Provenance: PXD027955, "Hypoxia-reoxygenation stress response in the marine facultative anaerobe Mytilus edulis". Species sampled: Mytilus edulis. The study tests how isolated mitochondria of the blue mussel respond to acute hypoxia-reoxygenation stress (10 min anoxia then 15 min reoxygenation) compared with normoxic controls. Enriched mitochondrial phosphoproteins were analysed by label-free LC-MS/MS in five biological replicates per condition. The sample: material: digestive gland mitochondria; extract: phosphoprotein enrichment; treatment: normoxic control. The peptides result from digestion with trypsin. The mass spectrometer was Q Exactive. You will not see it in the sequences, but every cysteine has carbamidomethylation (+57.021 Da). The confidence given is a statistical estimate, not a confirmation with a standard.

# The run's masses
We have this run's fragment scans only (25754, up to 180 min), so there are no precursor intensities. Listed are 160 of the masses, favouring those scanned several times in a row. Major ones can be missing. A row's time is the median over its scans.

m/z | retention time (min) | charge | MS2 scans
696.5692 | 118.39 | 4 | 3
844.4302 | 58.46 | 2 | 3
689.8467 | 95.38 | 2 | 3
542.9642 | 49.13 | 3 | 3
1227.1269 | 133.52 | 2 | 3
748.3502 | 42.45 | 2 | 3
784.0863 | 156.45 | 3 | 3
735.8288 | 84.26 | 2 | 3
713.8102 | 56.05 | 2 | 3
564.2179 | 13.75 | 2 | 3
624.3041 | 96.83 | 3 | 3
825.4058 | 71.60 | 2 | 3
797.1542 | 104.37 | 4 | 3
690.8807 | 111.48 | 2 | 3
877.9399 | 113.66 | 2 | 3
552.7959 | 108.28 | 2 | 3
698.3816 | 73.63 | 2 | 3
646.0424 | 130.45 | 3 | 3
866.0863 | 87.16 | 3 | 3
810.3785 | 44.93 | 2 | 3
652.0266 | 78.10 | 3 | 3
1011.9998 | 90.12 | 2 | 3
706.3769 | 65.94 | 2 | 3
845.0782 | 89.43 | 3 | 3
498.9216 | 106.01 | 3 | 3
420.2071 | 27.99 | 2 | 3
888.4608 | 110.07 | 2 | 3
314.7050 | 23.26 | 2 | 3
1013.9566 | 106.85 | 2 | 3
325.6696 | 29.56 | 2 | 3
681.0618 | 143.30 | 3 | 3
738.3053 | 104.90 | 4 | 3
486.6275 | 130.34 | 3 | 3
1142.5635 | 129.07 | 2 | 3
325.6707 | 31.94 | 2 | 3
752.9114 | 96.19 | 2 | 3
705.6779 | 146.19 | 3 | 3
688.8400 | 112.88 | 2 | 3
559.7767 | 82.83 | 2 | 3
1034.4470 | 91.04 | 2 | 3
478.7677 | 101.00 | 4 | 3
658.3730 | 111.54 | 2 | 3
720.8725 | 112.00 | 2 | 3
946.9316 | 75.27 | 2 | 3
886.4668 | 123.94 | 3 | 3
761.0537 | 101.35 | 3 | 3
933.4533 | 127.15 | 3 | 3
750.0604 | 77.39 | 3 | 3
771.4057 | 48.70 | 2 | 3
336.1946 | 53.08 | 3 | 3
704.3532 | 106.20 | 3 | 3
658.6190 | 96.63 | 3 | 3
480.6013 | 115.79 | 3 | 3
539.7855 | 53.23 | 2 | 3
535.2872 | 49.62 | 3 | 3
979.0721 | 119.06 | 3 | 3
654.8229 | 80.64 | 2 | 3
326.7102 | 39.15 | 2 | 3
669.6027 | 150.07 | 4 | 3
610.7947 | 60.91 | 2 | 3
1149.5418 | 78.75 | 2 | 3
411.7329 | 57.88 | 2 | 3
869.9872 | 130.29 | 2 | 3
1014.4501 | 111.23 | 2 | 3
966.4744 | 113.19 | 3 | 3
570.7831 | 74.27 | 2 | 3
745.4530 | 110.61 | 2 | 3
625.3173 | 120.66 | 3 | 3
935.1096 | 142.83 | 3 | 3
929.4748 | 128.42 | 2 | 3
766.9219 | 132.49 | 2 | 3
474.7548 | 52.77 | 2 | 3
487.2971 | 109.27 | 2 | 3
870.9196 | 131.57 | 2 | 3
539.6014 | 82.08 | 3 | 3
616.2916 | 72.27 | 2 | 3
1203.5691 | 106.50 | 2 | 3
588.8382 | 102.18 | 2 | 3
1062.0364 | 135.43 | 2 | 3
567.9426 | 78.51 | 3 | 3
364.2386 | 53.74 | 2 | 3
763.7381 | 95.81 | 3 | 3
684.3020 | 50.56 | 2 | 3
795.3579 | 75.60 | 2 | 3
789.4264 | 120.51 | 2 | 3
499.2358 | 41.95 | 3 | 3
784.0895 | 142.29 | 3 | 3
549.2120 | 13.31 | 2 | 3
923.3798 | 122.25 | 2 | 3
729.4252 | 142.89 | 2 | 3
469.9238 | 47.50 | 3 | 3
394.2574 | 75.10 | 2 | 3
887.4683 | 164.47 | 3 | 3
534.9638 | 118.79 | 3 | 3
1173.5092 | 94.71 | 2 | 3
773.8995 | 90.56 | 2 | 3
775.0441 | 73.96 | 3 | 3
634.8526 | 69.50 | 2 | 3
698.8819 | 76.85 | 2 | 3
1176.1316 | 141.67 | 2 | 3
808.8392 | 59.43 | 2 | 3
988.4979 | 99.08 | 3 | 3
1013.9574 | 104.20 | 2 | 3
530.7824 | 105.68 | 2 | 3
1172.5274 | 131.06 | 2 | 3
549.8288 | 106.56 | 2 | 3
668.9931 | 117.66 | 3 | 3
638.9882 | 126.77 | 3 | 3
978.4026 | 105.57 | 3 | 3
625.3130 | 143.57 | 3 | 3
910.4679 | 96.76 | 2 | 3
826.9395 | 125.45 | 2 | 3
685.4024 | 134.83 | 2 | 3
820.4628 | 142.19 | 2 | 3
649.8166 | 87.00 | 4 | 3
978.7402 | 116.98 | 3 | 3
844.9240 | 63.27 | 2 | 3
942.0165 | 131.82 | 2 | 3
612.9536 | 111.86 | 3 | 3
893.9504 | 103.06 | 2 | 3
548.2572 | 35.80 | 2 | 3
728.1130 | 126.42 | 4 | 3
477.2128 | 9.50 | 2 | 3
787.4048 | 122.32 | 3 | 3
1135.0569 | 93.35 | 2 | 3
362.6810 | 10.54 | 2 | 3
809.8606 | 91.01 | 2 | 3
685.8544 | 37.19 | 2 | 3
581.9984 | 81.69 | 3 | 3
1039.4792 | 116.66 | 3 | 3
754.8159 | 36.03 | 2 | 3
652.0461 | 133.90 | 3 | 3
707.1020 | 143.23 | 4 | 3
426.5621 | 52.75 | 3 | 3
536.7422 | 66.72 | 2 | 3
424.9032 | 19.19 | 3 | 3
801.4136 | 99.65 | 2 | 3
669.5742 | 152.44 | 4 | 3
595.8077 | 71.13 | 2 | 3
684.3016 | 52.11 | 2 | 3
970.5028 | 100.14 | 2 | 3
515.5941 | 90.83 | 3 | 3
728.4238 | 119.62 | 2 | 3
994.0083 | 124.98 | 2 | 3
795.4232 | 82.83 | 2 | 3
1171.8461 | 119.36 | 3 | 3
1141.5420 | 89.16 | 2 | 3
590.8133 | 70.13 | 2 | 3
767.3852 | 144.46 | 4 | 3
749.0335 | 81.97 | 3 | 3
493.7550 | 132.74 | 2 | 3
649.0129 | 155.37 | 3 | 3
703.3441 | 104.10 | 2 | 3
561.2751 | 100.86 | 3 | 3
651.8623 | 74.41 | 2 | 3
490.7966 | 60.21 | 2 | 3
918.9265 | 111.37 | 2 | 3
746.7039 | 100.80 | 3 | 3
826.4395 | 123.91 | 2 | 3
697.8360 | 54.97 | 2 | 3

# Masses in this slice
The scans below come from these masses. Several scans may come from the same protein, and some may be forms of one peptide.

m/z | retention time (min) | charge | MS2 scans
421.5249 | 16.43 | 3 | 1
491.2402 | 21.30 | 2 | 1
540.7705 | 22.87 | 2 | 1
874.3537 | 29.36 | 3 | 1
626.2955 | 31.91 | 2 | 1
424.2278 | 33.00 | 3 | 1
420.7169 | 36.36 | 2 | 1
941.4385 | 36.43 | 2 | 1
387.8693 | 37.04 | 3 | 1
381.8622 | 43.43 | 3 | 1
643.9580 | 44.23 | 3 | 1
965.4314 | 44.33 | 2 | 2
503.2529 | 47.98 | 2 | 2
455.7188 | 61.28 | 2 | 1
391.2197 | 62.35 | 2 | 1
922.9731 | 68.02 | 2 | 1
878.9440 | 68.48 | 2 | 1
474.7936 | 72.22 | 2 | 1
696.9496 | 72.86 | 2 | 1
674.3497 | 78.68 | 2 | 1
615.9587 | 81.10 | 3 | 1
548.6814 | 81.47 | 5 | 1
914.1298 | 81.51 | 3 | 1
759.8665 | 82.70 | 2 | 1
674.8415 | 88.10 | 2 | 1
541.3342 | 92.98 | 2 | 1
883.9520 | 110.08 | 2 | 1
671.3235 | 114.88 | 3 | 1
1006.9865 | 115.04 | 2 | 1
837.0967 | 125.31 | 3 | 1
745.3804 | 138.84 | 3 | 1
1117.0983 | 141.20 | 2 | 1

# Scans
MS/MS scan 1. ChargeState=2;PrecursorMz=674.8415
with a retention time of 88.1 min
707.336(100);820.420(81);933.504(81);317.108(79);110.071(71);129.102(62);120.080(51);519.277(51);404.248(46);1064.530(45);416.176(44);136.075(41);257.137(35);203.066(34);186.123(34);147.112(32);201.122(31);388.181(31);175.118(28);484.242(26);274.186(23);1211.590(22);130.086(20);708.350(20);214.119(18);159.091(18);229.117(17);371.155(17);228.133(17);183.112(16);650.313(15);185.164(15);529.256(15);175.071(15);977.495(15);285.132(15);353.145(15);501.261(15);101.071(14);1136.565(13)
Peptide: SDNVLLGMN(+0.98)GTVK
Reliability: 0.99
Peak assignments:
707.336 y7
820.420 y8
933.504 y9
317.108 b3
129.102 y1-H2O
519.277 y5
404.248 y4
416.176 b4
203.066 b2
186.123 int NV-CO
147.112 y1
201.122 int TV
388.181 a4
130.086 y1-NH3
214.119 int NV
183.112 int TV-H2O
650.313 y6
529.256 b5
175.071 a2
501.261 y5-H2O

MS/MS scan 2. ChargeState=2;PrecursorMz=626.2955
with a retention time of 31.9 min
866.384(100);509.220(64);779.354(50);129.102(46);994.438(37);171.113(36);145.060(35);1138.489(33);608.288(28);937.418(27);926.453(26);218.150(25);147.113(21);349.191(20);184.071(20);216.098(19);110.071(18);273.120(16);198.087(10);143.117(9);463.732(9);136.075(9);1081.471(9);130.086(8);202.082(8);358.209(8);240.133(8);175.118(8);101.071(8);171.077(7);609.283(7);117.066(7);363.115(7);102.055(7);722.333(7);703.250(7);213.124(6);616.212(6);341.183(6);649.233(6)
Peptide: LGSGASGNVCMAK
Reliability: 0.99
Peak assignments:
866.384 y8
509.220 y4
779.354 y7
129.102 y1-H2O
994.438 y10
171.113 b2
145.060 int GS
1138.489 y12
608.288 y5
937.418 y9
218.150 y2
147.113 y1
349.191 y3
184.071 int GSG-H2O
216.098 int SGA
273.120 int GSGA
198.087 int SGA-H2O
143.117 a2
1081.471 y11
130.086 y1-NH3
202.082 int GSG
240.133 b3-H2O
117.066 int GS-CO
363.115 int CMA
722.333 y6

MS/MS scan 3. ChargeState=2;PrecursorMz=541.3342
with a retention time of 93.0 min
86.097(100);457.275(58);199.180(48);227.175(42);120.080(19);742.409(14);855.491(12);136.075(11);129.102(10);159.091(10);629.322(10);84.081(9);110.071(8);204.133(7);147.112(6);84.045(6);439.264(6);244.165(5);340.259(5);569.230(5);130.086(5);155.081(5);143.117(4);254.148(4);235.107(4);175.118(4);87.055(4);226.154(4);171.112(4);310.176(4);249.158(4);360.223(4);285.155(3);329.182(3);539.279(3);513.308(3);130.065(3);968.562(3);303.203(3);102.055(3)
Peptide: ILLLGDPGVGK
Reliability: 0.99
Peak assignments:
86.097 Imm-L/I
457.275 y5
199.180 a2
227.175 b2
742.409 y8
855.491 y9
129.102 y1-H2O
629.322 y7
84.081 Imm-K-NH3
204.133 y2
147.112 y1
340.259 b3
130.086 y1-NH3
155.081 int PG
143.117 int LG-CO
254.148 int PGV
171.112 int LG
360.223 y4
303.203 y3

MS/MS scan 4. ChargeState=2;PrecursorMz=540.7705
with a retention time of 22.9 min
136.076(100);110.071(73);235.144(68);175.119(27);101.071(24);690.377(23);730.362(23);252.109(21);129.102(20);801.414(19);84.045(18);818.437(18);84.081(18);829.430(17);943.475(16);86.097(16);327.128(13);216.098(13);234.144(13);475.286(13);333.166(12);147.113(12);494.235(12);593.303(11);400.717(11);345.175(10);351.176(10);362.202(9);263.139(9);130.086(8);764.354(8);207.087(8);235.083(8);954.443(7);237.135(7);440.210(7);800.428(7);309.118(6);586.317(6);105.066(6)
Peptide: HNVHVGFDR
Reliability: 0.99
Peak assignments:
110.071 Imm-H
175.119 y1
730.362 y6
252.109 b2
829.430 y7
943.475 y8
333.166 b3-H2O
494.235 y4
593.303 y5
351.176 b3
235.083 b2-NH3

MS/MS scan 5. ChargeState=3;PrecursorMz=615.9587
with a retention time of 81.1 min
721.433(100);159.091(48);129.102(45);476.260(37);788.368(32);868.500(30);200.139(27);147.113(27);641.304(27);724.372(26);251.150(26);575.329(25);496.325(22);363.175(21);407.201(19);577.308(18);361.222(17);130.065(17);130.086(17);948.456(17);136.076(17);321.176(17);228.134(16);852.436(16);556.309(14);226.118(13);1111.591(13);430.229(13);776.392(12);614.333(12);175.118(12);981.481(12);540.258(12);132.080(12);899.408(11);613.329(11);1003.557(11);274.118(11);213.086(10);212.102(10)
Peptide: GTM(+15.99)GNEEGWFPQHLVK
Reliability: 0.90
Peak assignments:
721.433 y6
159.091 Imm-W
129.102 y1-H2O
476.260 int PQHL
868.500 y7
147.113 y1
575.329 int PQHLV
496.325 y4
363.175 int PQH
361.222 y6^2+
130.086 y1-NH3
556.309 y9^2+
1111.591 y9

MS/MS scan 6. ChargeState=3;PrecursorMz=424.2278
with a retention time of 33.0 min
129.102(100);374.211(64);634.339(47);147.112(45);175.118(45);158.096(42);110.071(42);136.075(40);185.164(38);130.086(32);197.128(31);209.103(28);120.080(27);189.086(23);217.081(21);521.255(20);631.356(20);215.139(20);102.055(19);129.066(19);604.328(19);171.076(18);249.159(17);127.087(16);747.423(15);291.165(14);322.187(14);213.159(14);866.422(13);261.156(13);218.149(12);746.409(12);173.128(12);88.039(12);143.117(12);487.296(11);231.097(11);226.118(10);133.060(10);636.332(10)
Peptide: KYIFEKDEAK
Reliability: 0.70
Peak assignments:
129.102 y1-H2O
147.112 y1
136.075 Imm-Y
130.086 y1-NH3
120.080 Imm-F
102.055 Imm-E
866.422 y7
218.149 y2
88.039 Imm-D

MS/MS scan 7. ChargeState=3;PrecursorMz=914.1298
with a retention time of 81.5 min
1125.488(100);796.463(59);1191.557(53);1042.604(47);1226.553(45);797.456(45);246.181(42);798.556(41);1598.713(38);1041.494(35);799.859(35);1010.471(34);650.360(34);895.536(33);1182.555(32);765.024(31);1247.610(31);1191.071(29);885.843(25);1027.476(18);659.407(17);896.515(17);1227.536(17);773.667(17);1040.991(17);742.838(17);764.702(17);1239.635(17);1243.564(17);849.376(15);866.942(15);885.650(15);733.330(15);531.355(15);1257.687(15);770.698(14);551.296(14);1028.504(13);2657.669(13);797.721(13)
Peptide: SGYGFINRDDTKEDVFVHQTAIVK as its M+1 isotope
Reliability: 0.90
Peak assignments:
1125.488 b10
796.463 y7
1042.604 y9
1226.553 b11
246.181 y2
1598.713 b14
1041.494 b18^2+ 13C
799.859 b14^2+
1010.471 b9
895.536 y8
1182.555 b21-NH3^2+
1247.610 b22^2+
1191.071 b21^2+
659.407 y6
1040.991 b18^2+
849.376 b15^2+
733.330 b13-H2O^2+
531.355 y5

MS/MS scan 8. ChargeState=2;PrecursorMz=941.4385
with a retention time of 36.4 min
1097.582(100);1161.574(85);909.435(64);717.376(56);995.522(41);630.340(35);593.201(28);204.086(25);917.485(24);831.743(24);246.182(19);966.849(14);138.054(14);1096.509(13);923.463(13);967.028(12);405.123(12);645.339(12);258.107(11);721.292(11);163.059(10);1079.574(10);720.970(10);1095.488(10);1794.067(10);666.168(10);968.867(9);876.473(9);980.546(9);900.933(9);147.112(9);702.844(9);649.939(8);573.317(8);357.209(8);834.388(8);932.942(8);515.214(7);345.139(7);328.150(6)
Peptide: STSSDDKPM(+15.99)SISGPTEVK
Reliability: 0.99
Peak assignments:
1097.582 y11-CH4SO
1161.574 y11
909.435 prec-CH4SO^2+
717.376 y7
630.340 y6
593.201 b6
917.485 y9
246.182 y2
405.123 int SSDD
645.339 y12^2+
258.107 b3-H2O
721.292 b7
147.112 y1
702.844 y13^2+
573.317 y5
357.209 y3-H2O
345.139 b4-H2O
328.150 int PTE

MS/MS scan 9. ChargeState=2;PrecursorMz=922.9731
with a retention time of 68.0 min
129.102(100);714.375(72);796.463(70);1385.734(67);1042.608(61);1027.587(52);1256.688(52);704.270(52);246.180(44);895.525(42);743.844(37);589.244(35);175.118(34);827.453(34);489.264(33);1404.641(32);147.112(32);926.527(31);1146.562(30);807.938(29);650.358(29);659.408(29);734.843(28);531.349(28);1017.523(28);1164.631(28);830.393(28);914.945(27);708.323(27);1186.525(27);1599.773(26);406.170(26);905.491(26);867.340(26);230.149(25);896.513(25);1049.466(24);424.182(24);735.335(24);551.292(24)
Peptide: DDTKEDVFVHQTAIVK
Reliability: 0.99
Peak assignments:
129.102 y1-H2O
796.463 y7
1385.734 y12
1042.608 y9
1256.688 y11
704.270 b6
246.180 y2
895.525 y8
743.844 b13^2+
589.244 b5
147.112 y1
807.938 y14^2+
659.408 y6
734.843 b13-H2O^2+
531.349 y5
708.323 b12^2+
1186.525 b10
1599.773 b14
230.149 int TK
1049.466 b9
735.335 b13-NH3^2+

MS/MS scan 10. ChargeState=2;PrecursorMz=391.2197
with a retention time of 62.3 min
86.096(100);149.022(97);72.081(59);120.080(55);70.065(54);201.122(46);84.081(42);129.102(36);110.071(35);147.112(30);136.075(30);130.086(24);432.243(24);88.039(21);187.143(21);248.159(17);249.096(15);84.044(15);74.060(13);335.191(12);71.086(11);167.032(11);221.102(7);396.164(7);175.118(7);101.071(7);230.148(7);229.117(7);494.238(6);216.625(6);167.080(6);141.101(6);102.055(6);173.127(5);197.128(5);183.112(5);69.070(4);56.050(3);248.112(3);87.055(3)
Peptide: none found

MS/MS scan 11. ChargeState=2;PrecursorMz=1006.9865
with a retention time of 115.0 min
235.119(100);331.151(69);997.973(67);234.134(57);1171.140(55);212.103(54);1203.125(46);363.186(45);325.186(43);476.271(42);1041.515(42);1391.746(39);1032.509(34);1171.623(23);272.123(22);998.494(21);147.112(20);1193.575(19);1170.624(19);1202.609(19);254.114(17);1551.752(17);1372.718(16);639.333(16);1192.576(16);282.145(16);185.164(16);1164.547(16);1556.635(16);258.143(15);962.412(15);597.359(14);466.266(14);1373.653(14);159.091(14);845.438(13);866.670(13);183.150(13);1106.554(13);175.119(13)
Peptide: HPNIVNFLDCYYLSEK as its M+1 isotope
Reliability: 0.90
Peak assignments:
235.119 b2
331.151 b3-H2O
997.973 prec-NH3^2+
212.103 int PN
363.186 y3
325.186 int PNI
476.271 y4
147.112 y1
639.333 y5
258.143 y2-H2O

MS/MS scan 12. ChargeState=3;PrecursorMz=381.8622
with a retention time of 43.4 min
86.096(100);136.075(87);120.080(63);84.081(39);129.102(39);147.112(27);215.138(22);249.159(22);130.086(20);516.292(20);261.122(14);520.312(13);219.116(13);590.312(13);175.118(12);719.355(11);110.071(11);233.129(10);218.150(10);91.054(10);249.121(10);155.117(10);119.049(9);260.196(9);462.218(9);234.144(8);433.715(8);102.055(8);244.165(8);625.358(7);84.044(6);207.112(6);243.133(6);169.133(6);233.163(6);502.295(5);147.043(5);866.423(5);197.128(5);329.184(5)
Peptide: YIFEKDEAK as its M+1 isotope
Reliability: 0.99
Peak assignments:
86.096 Imm-L/I
136.075 Imm-Y
120.080 Imm-F
84.081 Imm-K-NH3
129.102 y1-H2O
147.112 y1
249.159 a2
130.086 y1-NH3
590.312 y5
719.355 y6
218.150 y2
462.218 y4
433.715 y7^2+
102.055 Imm-E
84.044 Imm-E-H2O
866.423 y7
329.184 y3-H2O

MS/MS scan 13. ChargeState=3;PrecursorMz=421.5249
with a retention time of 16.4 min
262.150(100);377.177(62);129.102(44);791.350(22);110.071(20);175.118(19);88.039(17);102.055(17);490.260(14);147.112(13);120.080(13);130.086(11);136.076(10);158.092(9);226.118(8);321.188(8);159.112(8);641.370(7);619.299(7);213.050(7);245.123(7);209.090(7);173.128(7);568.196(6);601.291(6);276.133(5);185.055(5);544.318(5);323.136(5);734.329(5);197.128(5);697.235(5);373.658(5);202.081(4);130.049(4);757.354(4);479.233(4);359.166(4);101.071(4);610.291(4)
Peptide: NDNKGDELDSR
Reliability: 0.99
Peak assignments:
262.150 y2
377.177 y3
791.350 y7
175.118 y1
88.039 Imm-D
102.055 Imm-E
490.260 y4
158.092 y1-NH3
619.299 y5
213.050 b2-NH3
245.123 y2-NH3
601.291 y5-H2O
734.329 y6
202.081 a2
359.166 y3-H2O

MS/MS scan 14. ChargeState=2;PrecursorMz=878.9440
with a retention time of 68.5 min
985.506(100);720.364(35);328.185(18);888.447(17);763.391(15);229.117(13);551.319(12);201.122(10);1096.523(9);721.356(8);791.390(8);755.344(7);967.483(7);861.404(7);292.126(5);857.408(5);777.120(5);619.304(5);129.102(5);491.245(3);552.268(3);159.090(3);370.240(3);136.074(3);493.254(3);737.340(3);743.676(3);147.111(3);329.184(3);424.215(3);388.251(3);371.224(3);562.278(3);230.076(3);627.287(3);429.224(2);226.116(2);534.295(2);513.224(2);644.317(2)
Peptide: LSLDNTQPPAPAGANYK
Reliability: 0.99
Peak assignments:
985.506 y10
720.364 y7
888.447 y9
229.117 int LD
201.122 b2
1096.523 y11-NH3
791.390 y8
755.344 b7-NH3
129.102 y1-H2O
552.268 y5
136.074 Imm-Y
493.254 y10^2+
147.111 y1
424.215 y3
230.076 int DN
627.287 b6-NH3
226.116 int QP
644.317 b6

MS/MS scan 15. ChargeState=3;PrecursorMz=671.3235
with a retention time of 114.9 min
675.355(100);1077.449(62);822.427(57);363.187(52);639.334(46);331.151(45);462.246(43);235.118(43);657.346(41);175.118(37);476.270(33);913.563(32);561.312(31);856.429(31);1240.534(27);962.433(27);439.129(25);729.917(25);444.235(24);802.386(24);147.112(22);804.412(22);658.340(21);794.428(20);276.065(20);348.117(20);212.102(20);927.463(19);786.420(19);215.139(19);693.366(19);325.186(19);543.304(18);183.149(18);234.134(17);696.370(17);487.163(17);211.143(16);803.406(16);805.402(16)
Peptide: HPNIVNFLDCYYLSEK
Reliability: 0.99
Peak assignments:
675.355 b6
1077.449 y8
822.427 b7
363.187 y3
639.334 y5
331.151 b3-H2O
462.246 b4
235.118 b2
657.346 b6-H2O
476.270 y4
561.312 b5
962.433 y7
439.129 int DCY
444.235 b4-H2O
147.112 y1
804.412 b7-H2O
794.428 a7
276.065 int DC
212.102 int PN
325.186 int PNI
543.304 b5-H2O
487.163 int CYY
805.402 b7-NH3

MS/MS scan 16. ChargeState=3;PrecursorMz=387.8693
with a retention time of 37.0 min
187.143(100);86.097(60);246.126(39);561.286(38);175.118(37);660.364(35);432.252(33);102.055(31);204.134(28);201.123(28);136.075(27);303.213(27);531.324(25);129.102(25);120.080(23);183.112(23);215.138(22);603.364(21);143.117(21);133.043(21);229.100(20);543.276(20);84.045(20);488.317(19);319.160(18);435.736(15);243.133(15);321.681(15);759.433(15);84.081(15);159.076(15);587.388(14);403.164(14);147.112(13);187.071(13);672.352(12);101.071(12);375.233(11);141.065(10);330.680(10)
Peptide: CLEVEVEKR
Reliability: 0.99
Peak assignments:
86.097 Imm-L/I
246.126 a2
175.118 y1
660.364 y5
432.252 y3
102.055 Imm-E
303.213 y2
531.324 y4
133.043 a1
84.045 Imm-E-H2O
435.736 y7-H2O^2+
321.681 y5-H2O^2+
759.433 y6
84.081 Imm-K-NH3
403.164 b3

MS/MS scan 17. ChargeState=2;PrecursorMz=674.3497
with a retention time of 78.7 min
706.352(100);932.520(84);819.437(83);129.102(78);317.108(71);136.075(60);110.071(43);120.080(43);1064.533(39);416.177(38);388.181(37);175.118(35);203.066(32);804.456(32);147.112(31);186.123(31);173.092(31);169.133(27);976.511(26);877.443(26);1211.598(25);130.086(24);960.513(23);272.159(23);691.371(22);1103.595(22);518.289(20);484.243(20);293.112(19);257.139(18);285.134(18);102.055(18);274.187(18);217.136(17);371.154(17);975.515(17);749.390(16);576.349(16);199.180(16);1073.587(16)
Against scan 1, this peptide measures about 0.98 Da lighter. Shared peaks include scan 1's b2, b3, b4 and y1. Shifted by that mass: that scan's y5 to 518.289, y7 to 706.352, y8 to 819.437, y9 to 932.520.
Peptide: SDNVLLGMNGTVK
Reliability: 0.99
Peak assignments:
706.352 y7
932.520 y9
819.437 y8
129.102 y1-H2O
317.108 b3
416.177 b4
388.181 a4
203.066 b2
147.112 y1
130.086 y1-NH3
518.289 y5

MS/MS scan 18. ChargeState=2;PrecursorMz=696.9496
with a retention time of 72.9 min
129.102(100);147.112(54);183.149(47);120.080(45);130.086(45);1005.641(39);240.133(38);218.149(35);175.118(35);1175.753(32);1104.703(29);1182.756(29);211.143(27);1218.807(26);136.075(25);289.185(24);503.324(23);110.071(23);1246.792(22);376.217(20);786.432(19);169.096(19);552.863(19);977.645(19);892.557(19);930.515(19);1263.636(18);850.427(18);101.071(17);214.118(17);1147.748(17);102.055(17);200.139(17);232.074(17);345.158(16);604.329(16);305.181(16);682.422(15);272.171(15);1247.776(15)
Peptide: PLTTLRPLIVAAK
Reliability: 0.99
Peak assignments:
129.102 y1-H2O
147.112 y1
183.149 a2
130.086 y1-NH3
1005.641 b9
218.149 y2
1175.753 b11
1104.703 b10
1182.756 y11
211.143 b2
289.185 y3
503.324 b9^2+
1246.792 b12
552.863 b10^2+
977.645 a9
892.557 b8
1147.748 a11
200.139 y2-H2O
682.422 b6

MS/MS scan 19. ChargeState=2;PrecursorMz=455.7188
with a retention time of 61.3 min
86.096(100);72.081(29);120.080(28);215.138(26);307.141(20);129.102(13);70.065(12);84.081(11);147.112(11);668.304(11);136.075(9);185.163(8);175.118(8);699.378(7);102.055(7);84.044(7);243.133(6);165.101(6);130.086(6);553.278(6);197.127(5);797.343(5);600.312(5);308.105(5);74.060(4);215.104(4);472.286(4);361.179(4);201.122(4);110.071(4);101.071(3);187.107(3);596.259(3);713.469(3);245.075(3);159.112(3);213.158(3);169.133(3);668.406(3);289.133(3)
Peptide: LEDVFCK
Reliability: 0.98
Peak assignments:
86.096 Imm-L/I
72.081 Imm-V
120.080 Imm-F
215.138 a2
307.141 y2
129.102 y1-H2O
84.081 Imm-K-NH3
147.112 y1
668.304 y5
102.055 Imm-E
84.044 Imm-E-H2O
243.133 b2
130.086 y1-NH3
553.278 y4
797.343 y6
308.105 int FC
245.075 int ED
289.133 y2-H2O

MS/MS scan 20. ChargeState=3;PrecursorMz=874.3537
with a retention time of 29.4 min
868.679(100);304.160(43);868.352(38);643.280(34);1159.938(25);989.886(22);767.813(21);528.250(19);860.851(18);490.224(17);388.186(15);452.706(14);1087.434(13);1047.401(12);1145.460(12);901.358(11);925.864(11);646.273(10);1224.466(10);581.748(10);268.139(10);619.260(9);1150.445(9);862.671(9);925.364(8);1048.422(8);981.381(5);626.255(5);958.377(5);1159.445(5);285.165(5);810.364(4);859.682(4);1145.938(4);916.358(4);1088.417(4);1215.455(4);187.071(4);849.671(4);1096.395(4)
Peptide: QRQDDEEGEGGEEEEEREGEER
Reliability: 0.99
Peak assignments:
868.679 prec-NH3^3+
304.160 y2
868.352 prec-H2O^3+
643.280 b5
1159.938 y20-H2O^2+
989.886 y17^2+
767.813 y13^2+
528.250 b4
860.851 y15^2+
490.224 y4
388.186 y6^2+
452.706 y7^2+
1087.434 b9
1047.401 y18^2+
1145.460 y9-NH3
901.358 b7
925.864 y16^2+ 13C
646.273 y10^2+
581.748 y9^2+
268.139 b2-NH3
619.260 y5
1150.445 b20-H2O^2+
925.364 y16^2+
981.381 y17-NH3^2+
626.255 b5-NH3
958.377 b8
1159.445 b20^2+
285.165 b2
916.358 y16-H2O^2+
1215.455 b21-NH3^2+
187.071 int EG
1096.395 y19-NH3^2+

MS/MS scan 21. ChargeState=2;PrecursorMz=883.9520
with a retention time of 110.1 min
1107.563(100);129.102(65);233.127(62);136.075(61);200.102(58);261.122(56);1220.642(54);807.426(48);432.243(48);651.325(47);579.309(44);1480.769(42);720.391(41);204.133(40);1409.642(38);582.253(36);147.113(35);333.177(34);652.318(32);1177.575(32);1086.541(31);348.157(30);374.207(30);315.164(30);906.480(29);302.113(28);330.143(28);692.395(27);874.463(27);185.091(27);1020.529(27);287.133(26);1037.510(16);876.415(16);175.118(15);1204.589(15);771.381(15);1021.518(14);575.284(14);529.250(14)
Peptide: AQSPYLSNVDLFVEGK
Reliability: 0.99
Peak assignments:
1107.563 y10
129.102 y1-H2O
233.127 int PY-CO
136.075 Imm-Y
200.102 b2
261.122 int PY
1220.642 y11
807.426 y7
432.243 y4
579.309 y5
1480.769 y13
204.133 y2
147.113 y1
333.177 y3
374.207 int PYL
315.164 y3-H2O
906.480 y8
692.395 y6
185.091 int SP
1020.529 y9
287.133 b3

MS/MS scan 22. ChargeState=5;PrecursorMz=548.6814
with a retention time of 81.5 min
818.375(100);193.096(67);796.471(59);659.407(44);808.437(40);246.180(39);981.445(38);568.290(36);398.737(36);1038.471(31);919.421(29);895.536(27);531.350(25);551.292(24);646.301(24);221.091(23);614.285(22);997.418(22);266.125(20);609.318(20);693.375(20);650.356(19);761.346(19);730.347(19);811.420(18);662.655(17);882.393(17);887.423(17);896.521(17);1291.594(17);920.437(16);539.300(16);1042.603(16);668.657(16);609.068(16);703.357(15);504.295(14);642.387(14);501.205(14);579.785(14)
Against scan 9, this peptide measures about 894.44 Da heavier. Recurring here: that scan's y2, y5, y6, y7, y8 and y9.
Peptide: SGYGFINRDDTKEDVFVHQTAIVK
Reliability: 0.90
Peak assignments:
796.471 y7
659.407 y6
246.180 y2
398.737 y7^2+
895.536 y8
531.350 y5
693.375 y12^2+
811.420 y21^3+
1042.603 y9
642.387 y6-NH3
501.205 int NRDD

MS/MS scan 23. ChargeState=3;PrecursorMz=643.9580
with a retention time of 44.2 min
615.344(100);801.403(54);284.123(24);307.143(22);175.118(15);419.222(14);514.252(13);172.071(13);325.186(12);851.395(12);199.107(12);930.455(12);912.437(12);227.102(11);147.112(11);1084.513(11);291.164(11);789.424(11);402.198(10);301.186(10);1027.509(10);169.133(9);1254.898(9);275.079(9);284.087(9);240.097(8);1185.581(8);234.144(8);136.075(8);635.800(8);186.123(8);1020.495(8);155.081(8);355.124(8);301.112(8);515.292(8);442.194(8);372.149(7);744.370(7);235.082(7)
Peptide: GNEACNVTGPEGEPVQGSK
Reliability: 0.99
Peak assignments:
615.344 y6
801.403 y8
284.123 int GPE
419.222 y4
514.252 y10^2+
172.071 b2
325.186 int PVQ
199.107 int PE-CO
930.455 y9
912.437 y9-H2O
227.102 int PE
147.112 y1
1084.513 y11
291.164 y3
402.198 y4-NH3
1027.509 y10
275.079 int CN
284.087 b3-NH3
1185.581 y12
234.144 y2
155.081 int GP
355.124 b4-NH3
301.112 b3
372.149 b4

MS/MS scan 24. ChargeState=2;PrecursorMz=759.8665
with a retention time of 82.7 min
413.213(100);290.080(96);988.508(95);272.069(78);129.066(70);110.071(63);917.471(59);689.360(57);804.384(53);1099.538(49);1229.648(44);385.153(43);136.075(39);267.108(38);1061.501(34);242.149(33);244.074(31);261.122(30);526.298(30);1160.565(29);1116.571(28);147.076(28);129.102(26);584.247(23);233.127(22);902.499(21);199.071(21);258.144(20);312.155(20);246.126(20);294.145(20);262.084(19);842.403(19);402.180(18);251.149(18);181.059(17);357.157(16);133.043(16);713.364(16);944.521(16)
Peptide: ECLQALDYLHEK
Reliability: 0.99
Peak assignments:
413.213 y3
290.080 b2
988.508 y8
272.069 b2-H2O
110.071 Imm-H
917.471 y7
689.360 y5
804.384 y6
1099.538 y9-NH3
1229.648 y10
385.153 b3-H2O
136.075 Imm-Y
267.108 int HE
242.149 int LQ
526.298 y4
1116.571 y9
129.102 y1-H2O
584.247 b5-H2O
258.144 y2-H2O
262.084 a2
402.180 int CLQ
251.149 int LH
133.043 Imm-C(cam)

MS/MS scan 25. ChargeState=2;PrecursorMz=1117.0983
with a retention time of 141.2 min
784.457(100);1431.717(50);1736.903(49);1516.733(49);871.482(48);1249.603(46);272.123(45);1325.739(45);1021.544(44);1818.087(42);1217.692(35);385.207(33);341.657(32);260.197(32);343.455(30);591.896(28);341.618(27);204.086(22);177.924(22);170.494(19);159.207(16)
Peptide: DGVLICHLLNNLSPNVVDLK
Reliability: 0.90
Peak assignments:
784.457 y7
871.482 y8
272.123 b3
1325.739 y12
1021.544 b9
385.207 b4
260.197 y2

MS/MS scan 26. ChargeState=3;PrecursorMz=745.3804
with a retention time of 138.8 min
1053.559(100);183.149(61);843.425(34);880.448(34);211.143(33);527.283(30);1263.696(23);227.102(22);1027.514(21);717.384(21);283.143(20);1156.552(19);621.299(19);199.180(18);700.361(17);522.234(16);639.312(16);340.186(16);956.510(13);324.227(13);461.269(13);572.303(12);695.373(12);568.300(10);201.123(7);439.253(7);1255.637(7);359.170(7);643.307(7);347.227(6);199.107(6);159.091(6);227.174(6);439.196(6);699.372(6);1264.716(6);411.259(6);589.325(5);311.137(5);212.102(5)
Peptide: YFQTVPELVEFYQQNSLK as its M+1 isotope
Reliability: 0.99
Peak assignments:
880.448 y7
1027.514 y8
717.384 y6
283.143 a2
1156.552 y9
621.299 b5-H2O
700.361 y6-NH3
522.234 b4-H2O
639.312 b5
340.186 int PEL
461.269 y4
572.303 y5-NH3
439.253 int VPEL
1255.637 y10
347.227 y3
439.196 b3
699.372 y6-H2O
589.325 y5
311.137 b2

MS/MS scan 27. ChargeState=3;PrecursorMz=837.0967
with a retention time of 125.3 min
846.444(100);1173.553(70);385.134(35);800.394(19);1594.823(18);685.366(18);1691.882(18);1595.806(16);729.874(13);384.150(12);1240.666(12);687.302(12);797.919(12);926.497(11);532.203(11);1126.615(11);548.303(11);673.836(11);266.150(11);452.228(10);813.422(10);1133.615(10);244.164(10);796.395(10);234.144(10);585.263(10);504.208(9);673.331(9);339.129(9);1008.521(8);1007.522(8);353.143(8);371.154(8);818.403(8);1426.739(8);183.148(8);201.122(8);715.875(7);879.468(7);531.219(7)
Peptide: QTGDFVGLPPAWNSLLQHSNISK
Reliability: 0.90
Peak assignments:
846.444 y15^2+
385.134 b4-NH3
800.394 b8-H2O
1594.823 y14
685.366 y6
1691.882 y15
384.150 b4-H2O
1240.666 y11
687.302 b7-H2O
797.919 y14^2+
926.497 y8
532.203 b5-NH3
1126.615 y10
548.303 y5
266.150 int PPA
452.228 int PPAW
813.422 y7
796.395 y7-NH3
234.144 y2
818.403 b8
1426.739 y12
201.122 int SL
531.219 b5-H2O

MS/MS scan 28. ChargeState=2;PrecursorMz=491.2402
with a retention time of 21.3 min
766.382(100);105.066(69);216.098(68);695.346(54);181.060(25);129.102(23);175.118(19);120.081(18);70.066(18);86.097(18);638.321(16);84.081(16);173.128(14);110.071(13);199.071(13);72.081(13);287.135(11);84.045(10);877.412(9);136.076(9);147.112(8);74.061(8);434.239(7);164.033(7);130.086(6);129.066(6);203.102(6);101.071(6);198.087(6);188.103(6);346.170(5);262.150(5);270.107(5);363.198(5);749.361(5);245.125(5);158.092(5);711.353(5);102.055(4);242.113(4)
Peptide: SQAGFGATSR
Reliability: 0.99
Peak assignments:
766.382 y8
216.098 b2
695.346 y7
175.118 y1
120.081 Imm-F
638.321 y6
199.071 b2-NH3
287.135 b3
84.045 Imm-Q-NH3
877.412 y9-NH3
74.061 Imm-T
434.239 y4
129.066 int AG
101.071 Imm-Q
198.087 b2-H2O
188.103 a2
346.170 y3-NH3
262.150 y2
270.107 b3-NH3
363.198 y3
749.361 y8-NH3
245.125 y2-NH3
158.092 y1-NH3

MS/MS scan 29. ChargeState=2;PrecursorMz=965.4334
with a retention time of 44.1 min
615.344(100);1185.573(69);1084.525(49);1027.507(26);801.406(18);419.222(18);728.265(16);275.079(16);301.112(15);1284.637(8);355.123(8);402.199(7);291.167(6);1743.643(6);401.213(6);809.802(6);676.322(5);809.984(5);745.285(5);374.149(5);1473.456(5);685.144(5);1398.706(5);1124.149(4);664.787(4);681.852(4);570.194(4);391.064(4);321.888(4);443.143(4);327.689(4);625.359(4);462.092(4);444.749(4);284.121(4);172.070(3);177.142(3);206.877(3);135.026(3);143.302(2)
The same neutral mass as scan 23, at another charge and at about the same time. The peaks in common include that scan's b3, y3, y4, y6, y8, y10, y11 and y12.
Peptide: GNEACNVTGPEGEPVQGSK
Reliability: 0.99
Peak assignments:
615.344 y6
1185.573 y12
1084.525 y11
1027.507 y10
801.406 y8
419.222 y4
728.265 b7-NH3
275.079 int CN
301.112 b3
1284.637 y13
355.123 b4-NH3
402.199 y4-NH3
291.167 y3
401.213 y4-H2O
745.285 b7
374.149 int CNV
284.121 int GPE
172.070 b2

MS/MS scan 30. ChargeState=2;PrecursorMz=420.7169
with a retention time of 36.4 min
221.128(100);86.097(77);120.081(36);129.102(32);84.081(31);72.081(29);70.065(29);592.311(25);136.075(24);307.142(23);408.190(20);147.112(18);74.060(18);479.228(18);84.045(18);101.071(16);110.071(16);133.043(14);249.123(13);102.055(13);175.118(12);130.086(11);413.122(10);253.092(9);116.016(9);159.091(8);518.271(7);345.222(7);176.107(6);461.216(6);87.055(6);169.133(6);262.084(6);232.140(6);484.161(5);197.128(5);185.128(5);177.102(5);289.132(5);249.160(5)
Peptide: TFLATCK
Reliability: 0.99
Peak assignments:
221.128 a2
86.097 Imm-L/I
120.081 Imm-F
129.102 y1-H2O
84.081 Imm-K-NH3
592.311 y5
307.142 y2
408.190 y3
147.112 y1
74.060 a1
479.228 y4
133.043 Imm-C(cam)
249.123 b2
130.086 y1-NH3
461.216 y4-H2O
262.084 int TC
185.128 int LA
289.132 y2-H2O

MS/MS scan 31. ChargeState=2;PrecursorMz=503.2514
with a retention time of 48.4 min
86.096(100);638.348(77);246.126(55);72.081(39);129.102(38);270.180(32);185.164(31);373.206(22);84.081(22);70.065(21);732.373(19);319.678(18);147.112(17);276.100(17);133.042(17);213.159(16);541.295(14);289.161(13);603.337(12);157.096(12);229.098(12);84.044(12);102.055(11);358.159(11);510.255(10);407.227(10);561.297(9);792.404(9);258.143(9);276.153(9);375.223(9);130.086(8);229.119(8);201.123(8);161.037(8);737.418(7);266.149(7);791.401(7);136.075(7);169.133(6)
Relative to scan 16, the neutral mass is about 156.10 Da lighter. Moved by the same mass: that scan's y2 to 147.112 (y1 here), y3 to 276.153 (y2 here), y4 to 375.223 (y3 here), y6 to 603.337 (y5 here).
Peptide: CLEVEVEK
Reliability: 0.99
Peak assignments:
86.096 Imm-L/I
246.126 a2
72.081 Imm-V
129.102 y1-H2O
84.081 Imm-K-NH3
732.373 y6
147.112 y1
133.042 a1
603.337 y5
84.044 Imm-E-H2O
102.055 Imm-E
358.159 int EVE
258.143 y2-H2O
276.153 y2
375.223 y3
130.086 y1-NH3
Probable second peptide in the scan: GVIVPPAPEK (2+), giving b2 157.096, b3 270.180, y3 373.206, y5 541.295, y6 638.348, y7 737.418

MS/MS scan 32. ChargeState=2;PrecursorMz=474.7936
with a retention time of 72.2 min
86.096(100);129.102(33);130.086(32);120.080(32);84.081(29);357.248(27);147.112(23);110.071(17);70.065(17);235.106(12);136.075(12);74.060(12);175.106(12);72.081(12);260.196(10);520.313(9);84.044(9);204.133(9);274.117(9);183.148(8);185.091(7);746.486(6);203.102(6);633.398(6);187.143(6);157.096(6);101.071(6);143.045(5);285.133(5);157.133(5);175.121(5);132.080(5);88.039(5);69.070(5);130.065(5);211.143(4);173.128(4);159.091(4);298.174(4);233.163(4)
Peptide: TTLLYPIK
Reliability: 0.99
Peak assignments:
86.096 Imm-L/I
129.102 y1-H2O
130.086 y1-NH3
84.081 Imm-K-NH3
357.248 y3
147.112 y1
70.065 Imm-P
136.075 Imm-Y
74.060 a1
175.106 a2
260.196 y2
520.313 y4
183.148 int PI-CO
185.091 b2-H2O
746.486 y6
203.102 b2
633.398 y5
211.143 int PI
298.174 b3-H2O

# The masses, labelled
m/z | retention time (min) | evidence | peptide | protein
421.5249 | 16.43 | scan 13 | NDNKGDELDSR | non-specific serine/threonine protein kinase (A0A8S3VER9)
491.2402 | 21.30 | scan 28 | SQAGFGATSR | VAV (A0A8S3VDH0)
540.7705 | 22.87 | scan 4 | HNVHVGFDR | non-specific serine/threonine protein kinase (A0A8S3VER9)
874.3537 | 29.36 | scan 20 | QRQDDEEGEGGEEEEEREGEER | YBX1 (A0A8S3TBN4)
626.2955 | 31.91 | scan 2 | LGSGASGNVCMAK | non-specific serine/threonine protein kinase (A0A8S3VER9)
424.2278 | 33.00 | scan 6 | KYIFEKDEAK (uncertain) | HPGDS (A0A8S3UA15), if the peptide is right
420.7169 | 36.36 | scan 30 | TFLATCK | VAV (A0A8S3VDH0)
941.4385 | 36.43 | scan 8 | STSSDDKPM(+15.99)SISGPTEVK | non-specific serine/threonine protein kinase (A0A8S3VER9)
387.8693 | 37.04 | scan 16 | CLEVEVEKR | non-specific serine/threonine protein kinase (A0A8S3VER9)
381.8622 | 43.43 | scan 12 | YIFEKDEAK as its M+1 isotope | HPGDS (A0A8S3UA15)
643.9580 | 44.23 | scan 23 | GNEACNVTGPEGEPVQGSK | YBX1 (A0A8S3TBN4)
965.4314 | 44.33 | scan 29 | GNEACNVTGPEGEPVQGSK | YBX1 (A0A8S3TBN4)
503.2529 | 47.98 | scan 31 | CLEVEVEK | non-specific serine/threonine protein kinase (A0A8S3VER9)
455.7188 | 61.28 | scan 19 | LEDVFCK | VAV (A0A8S3VDH0)
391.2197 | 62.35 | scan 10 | no label | -
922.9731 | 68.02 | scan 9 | DDTKEDVFVHQTAIVK | YBX1 (A0A8S3TBN4)
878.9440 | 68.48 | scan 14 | LSLDNTQPPAPAGANYK | VAV (A0A8S3VDH0)
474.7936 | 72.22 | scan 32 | TTLLYPIK | VAV (A0A8S3VDH0)
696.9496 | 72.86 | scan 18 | PLTTLRPLIVAAK | non-specific serine/threonine protein kinase (A0A8S3VER9)
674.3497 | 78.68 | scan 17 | SDNVLLGMNGTVK | non-specific serine/threonine protein kinase (A0A8S3VER9)
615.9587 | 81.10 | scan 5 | GTM(+15.99)GNEEGWFPQHLVK | VAV (A0A8S3VDH0)
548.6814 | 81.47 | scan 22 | SGYGFINRDDTKEDVFVHQTAIVK | YBX1 (A0A8S3TBN4)
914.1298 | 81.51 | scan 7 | SGYGFINRDDTKEDVFVHQTAIVK as its M+1 isotope | YBX1 (A0A8S3TBN4)
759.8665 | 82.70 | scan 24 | ECLQALDYLHEK | non-specific serine/threonine protein kinase (A0A8S3VER9)
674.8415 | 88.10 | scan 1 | SDNVLLGMN(+0.98)GTVK | non-specific serine/threonine protein kinase (A0A8S3VER9)
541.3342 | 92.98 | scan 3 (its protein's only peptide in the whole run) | ILLLGDPGVGK | RHOT1 (A0A8S3QMG6) (rests on one peptide)
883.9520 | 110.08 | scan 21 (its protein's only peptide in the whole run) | AQSPYLSNVDLFVEGK | NAD(+) kinase (A0A8S3Q0F3) (rests on one peptide)
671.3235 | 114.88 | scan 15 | HPNIVNFLDCYYLSEK | non-specific serine/threonine protein kinase (A0A8S3VER9)
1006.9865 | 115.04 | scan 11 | HPNIVNFLDCYYLSEK as its M+1 isotope | non-specific serine/threonine protein kinase (A0A8S3VER9)
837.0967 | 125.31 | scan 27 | QTGDFVGLPPAWNSLLQHSNISK | non-specific serine/threonine protein kinase (A0A8S3VER9)
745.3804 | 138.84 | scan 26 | YFQTVPELVEFYQQNSLK as its M+1 isotope | VAV (A0A8S3VDH0)
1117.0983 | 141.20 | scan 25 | DGVLICHLLNNLSPNVVDLK | VAV (A0A8S3VDH0)

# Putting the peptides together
- Scans 1, 2, 4, 8, 11, 13, 15, 16, 17, 18, 24, 27 and 31: 11 peptides of non-specific serine/threonine protein kinase (MEDL_66138, A0A8S3VER9). These scans cover residues 23-72, 152-162, 227-239, 275-290, 325-336, 345-357, 454-462 and 479-491 of its 496 residues.
- Scans 5, 14, 19, 25, 26, 28, 30 and 32: 8 peptides of VAV (MEDL_67046, A0A8S3VDH0). These scans cover residues 40-59, 78-84, 278-284, 528-544, 654-669, 791-808 and 816-833 of its 897 residues.
- Scans 7, 9, 20, 22, 23 and 29: 4 peptides of YBX1 (MEDL_41175, A0A8S3TBN4). These scans cover residues 34-57, 83-101 and 130-151 of its 284 residues.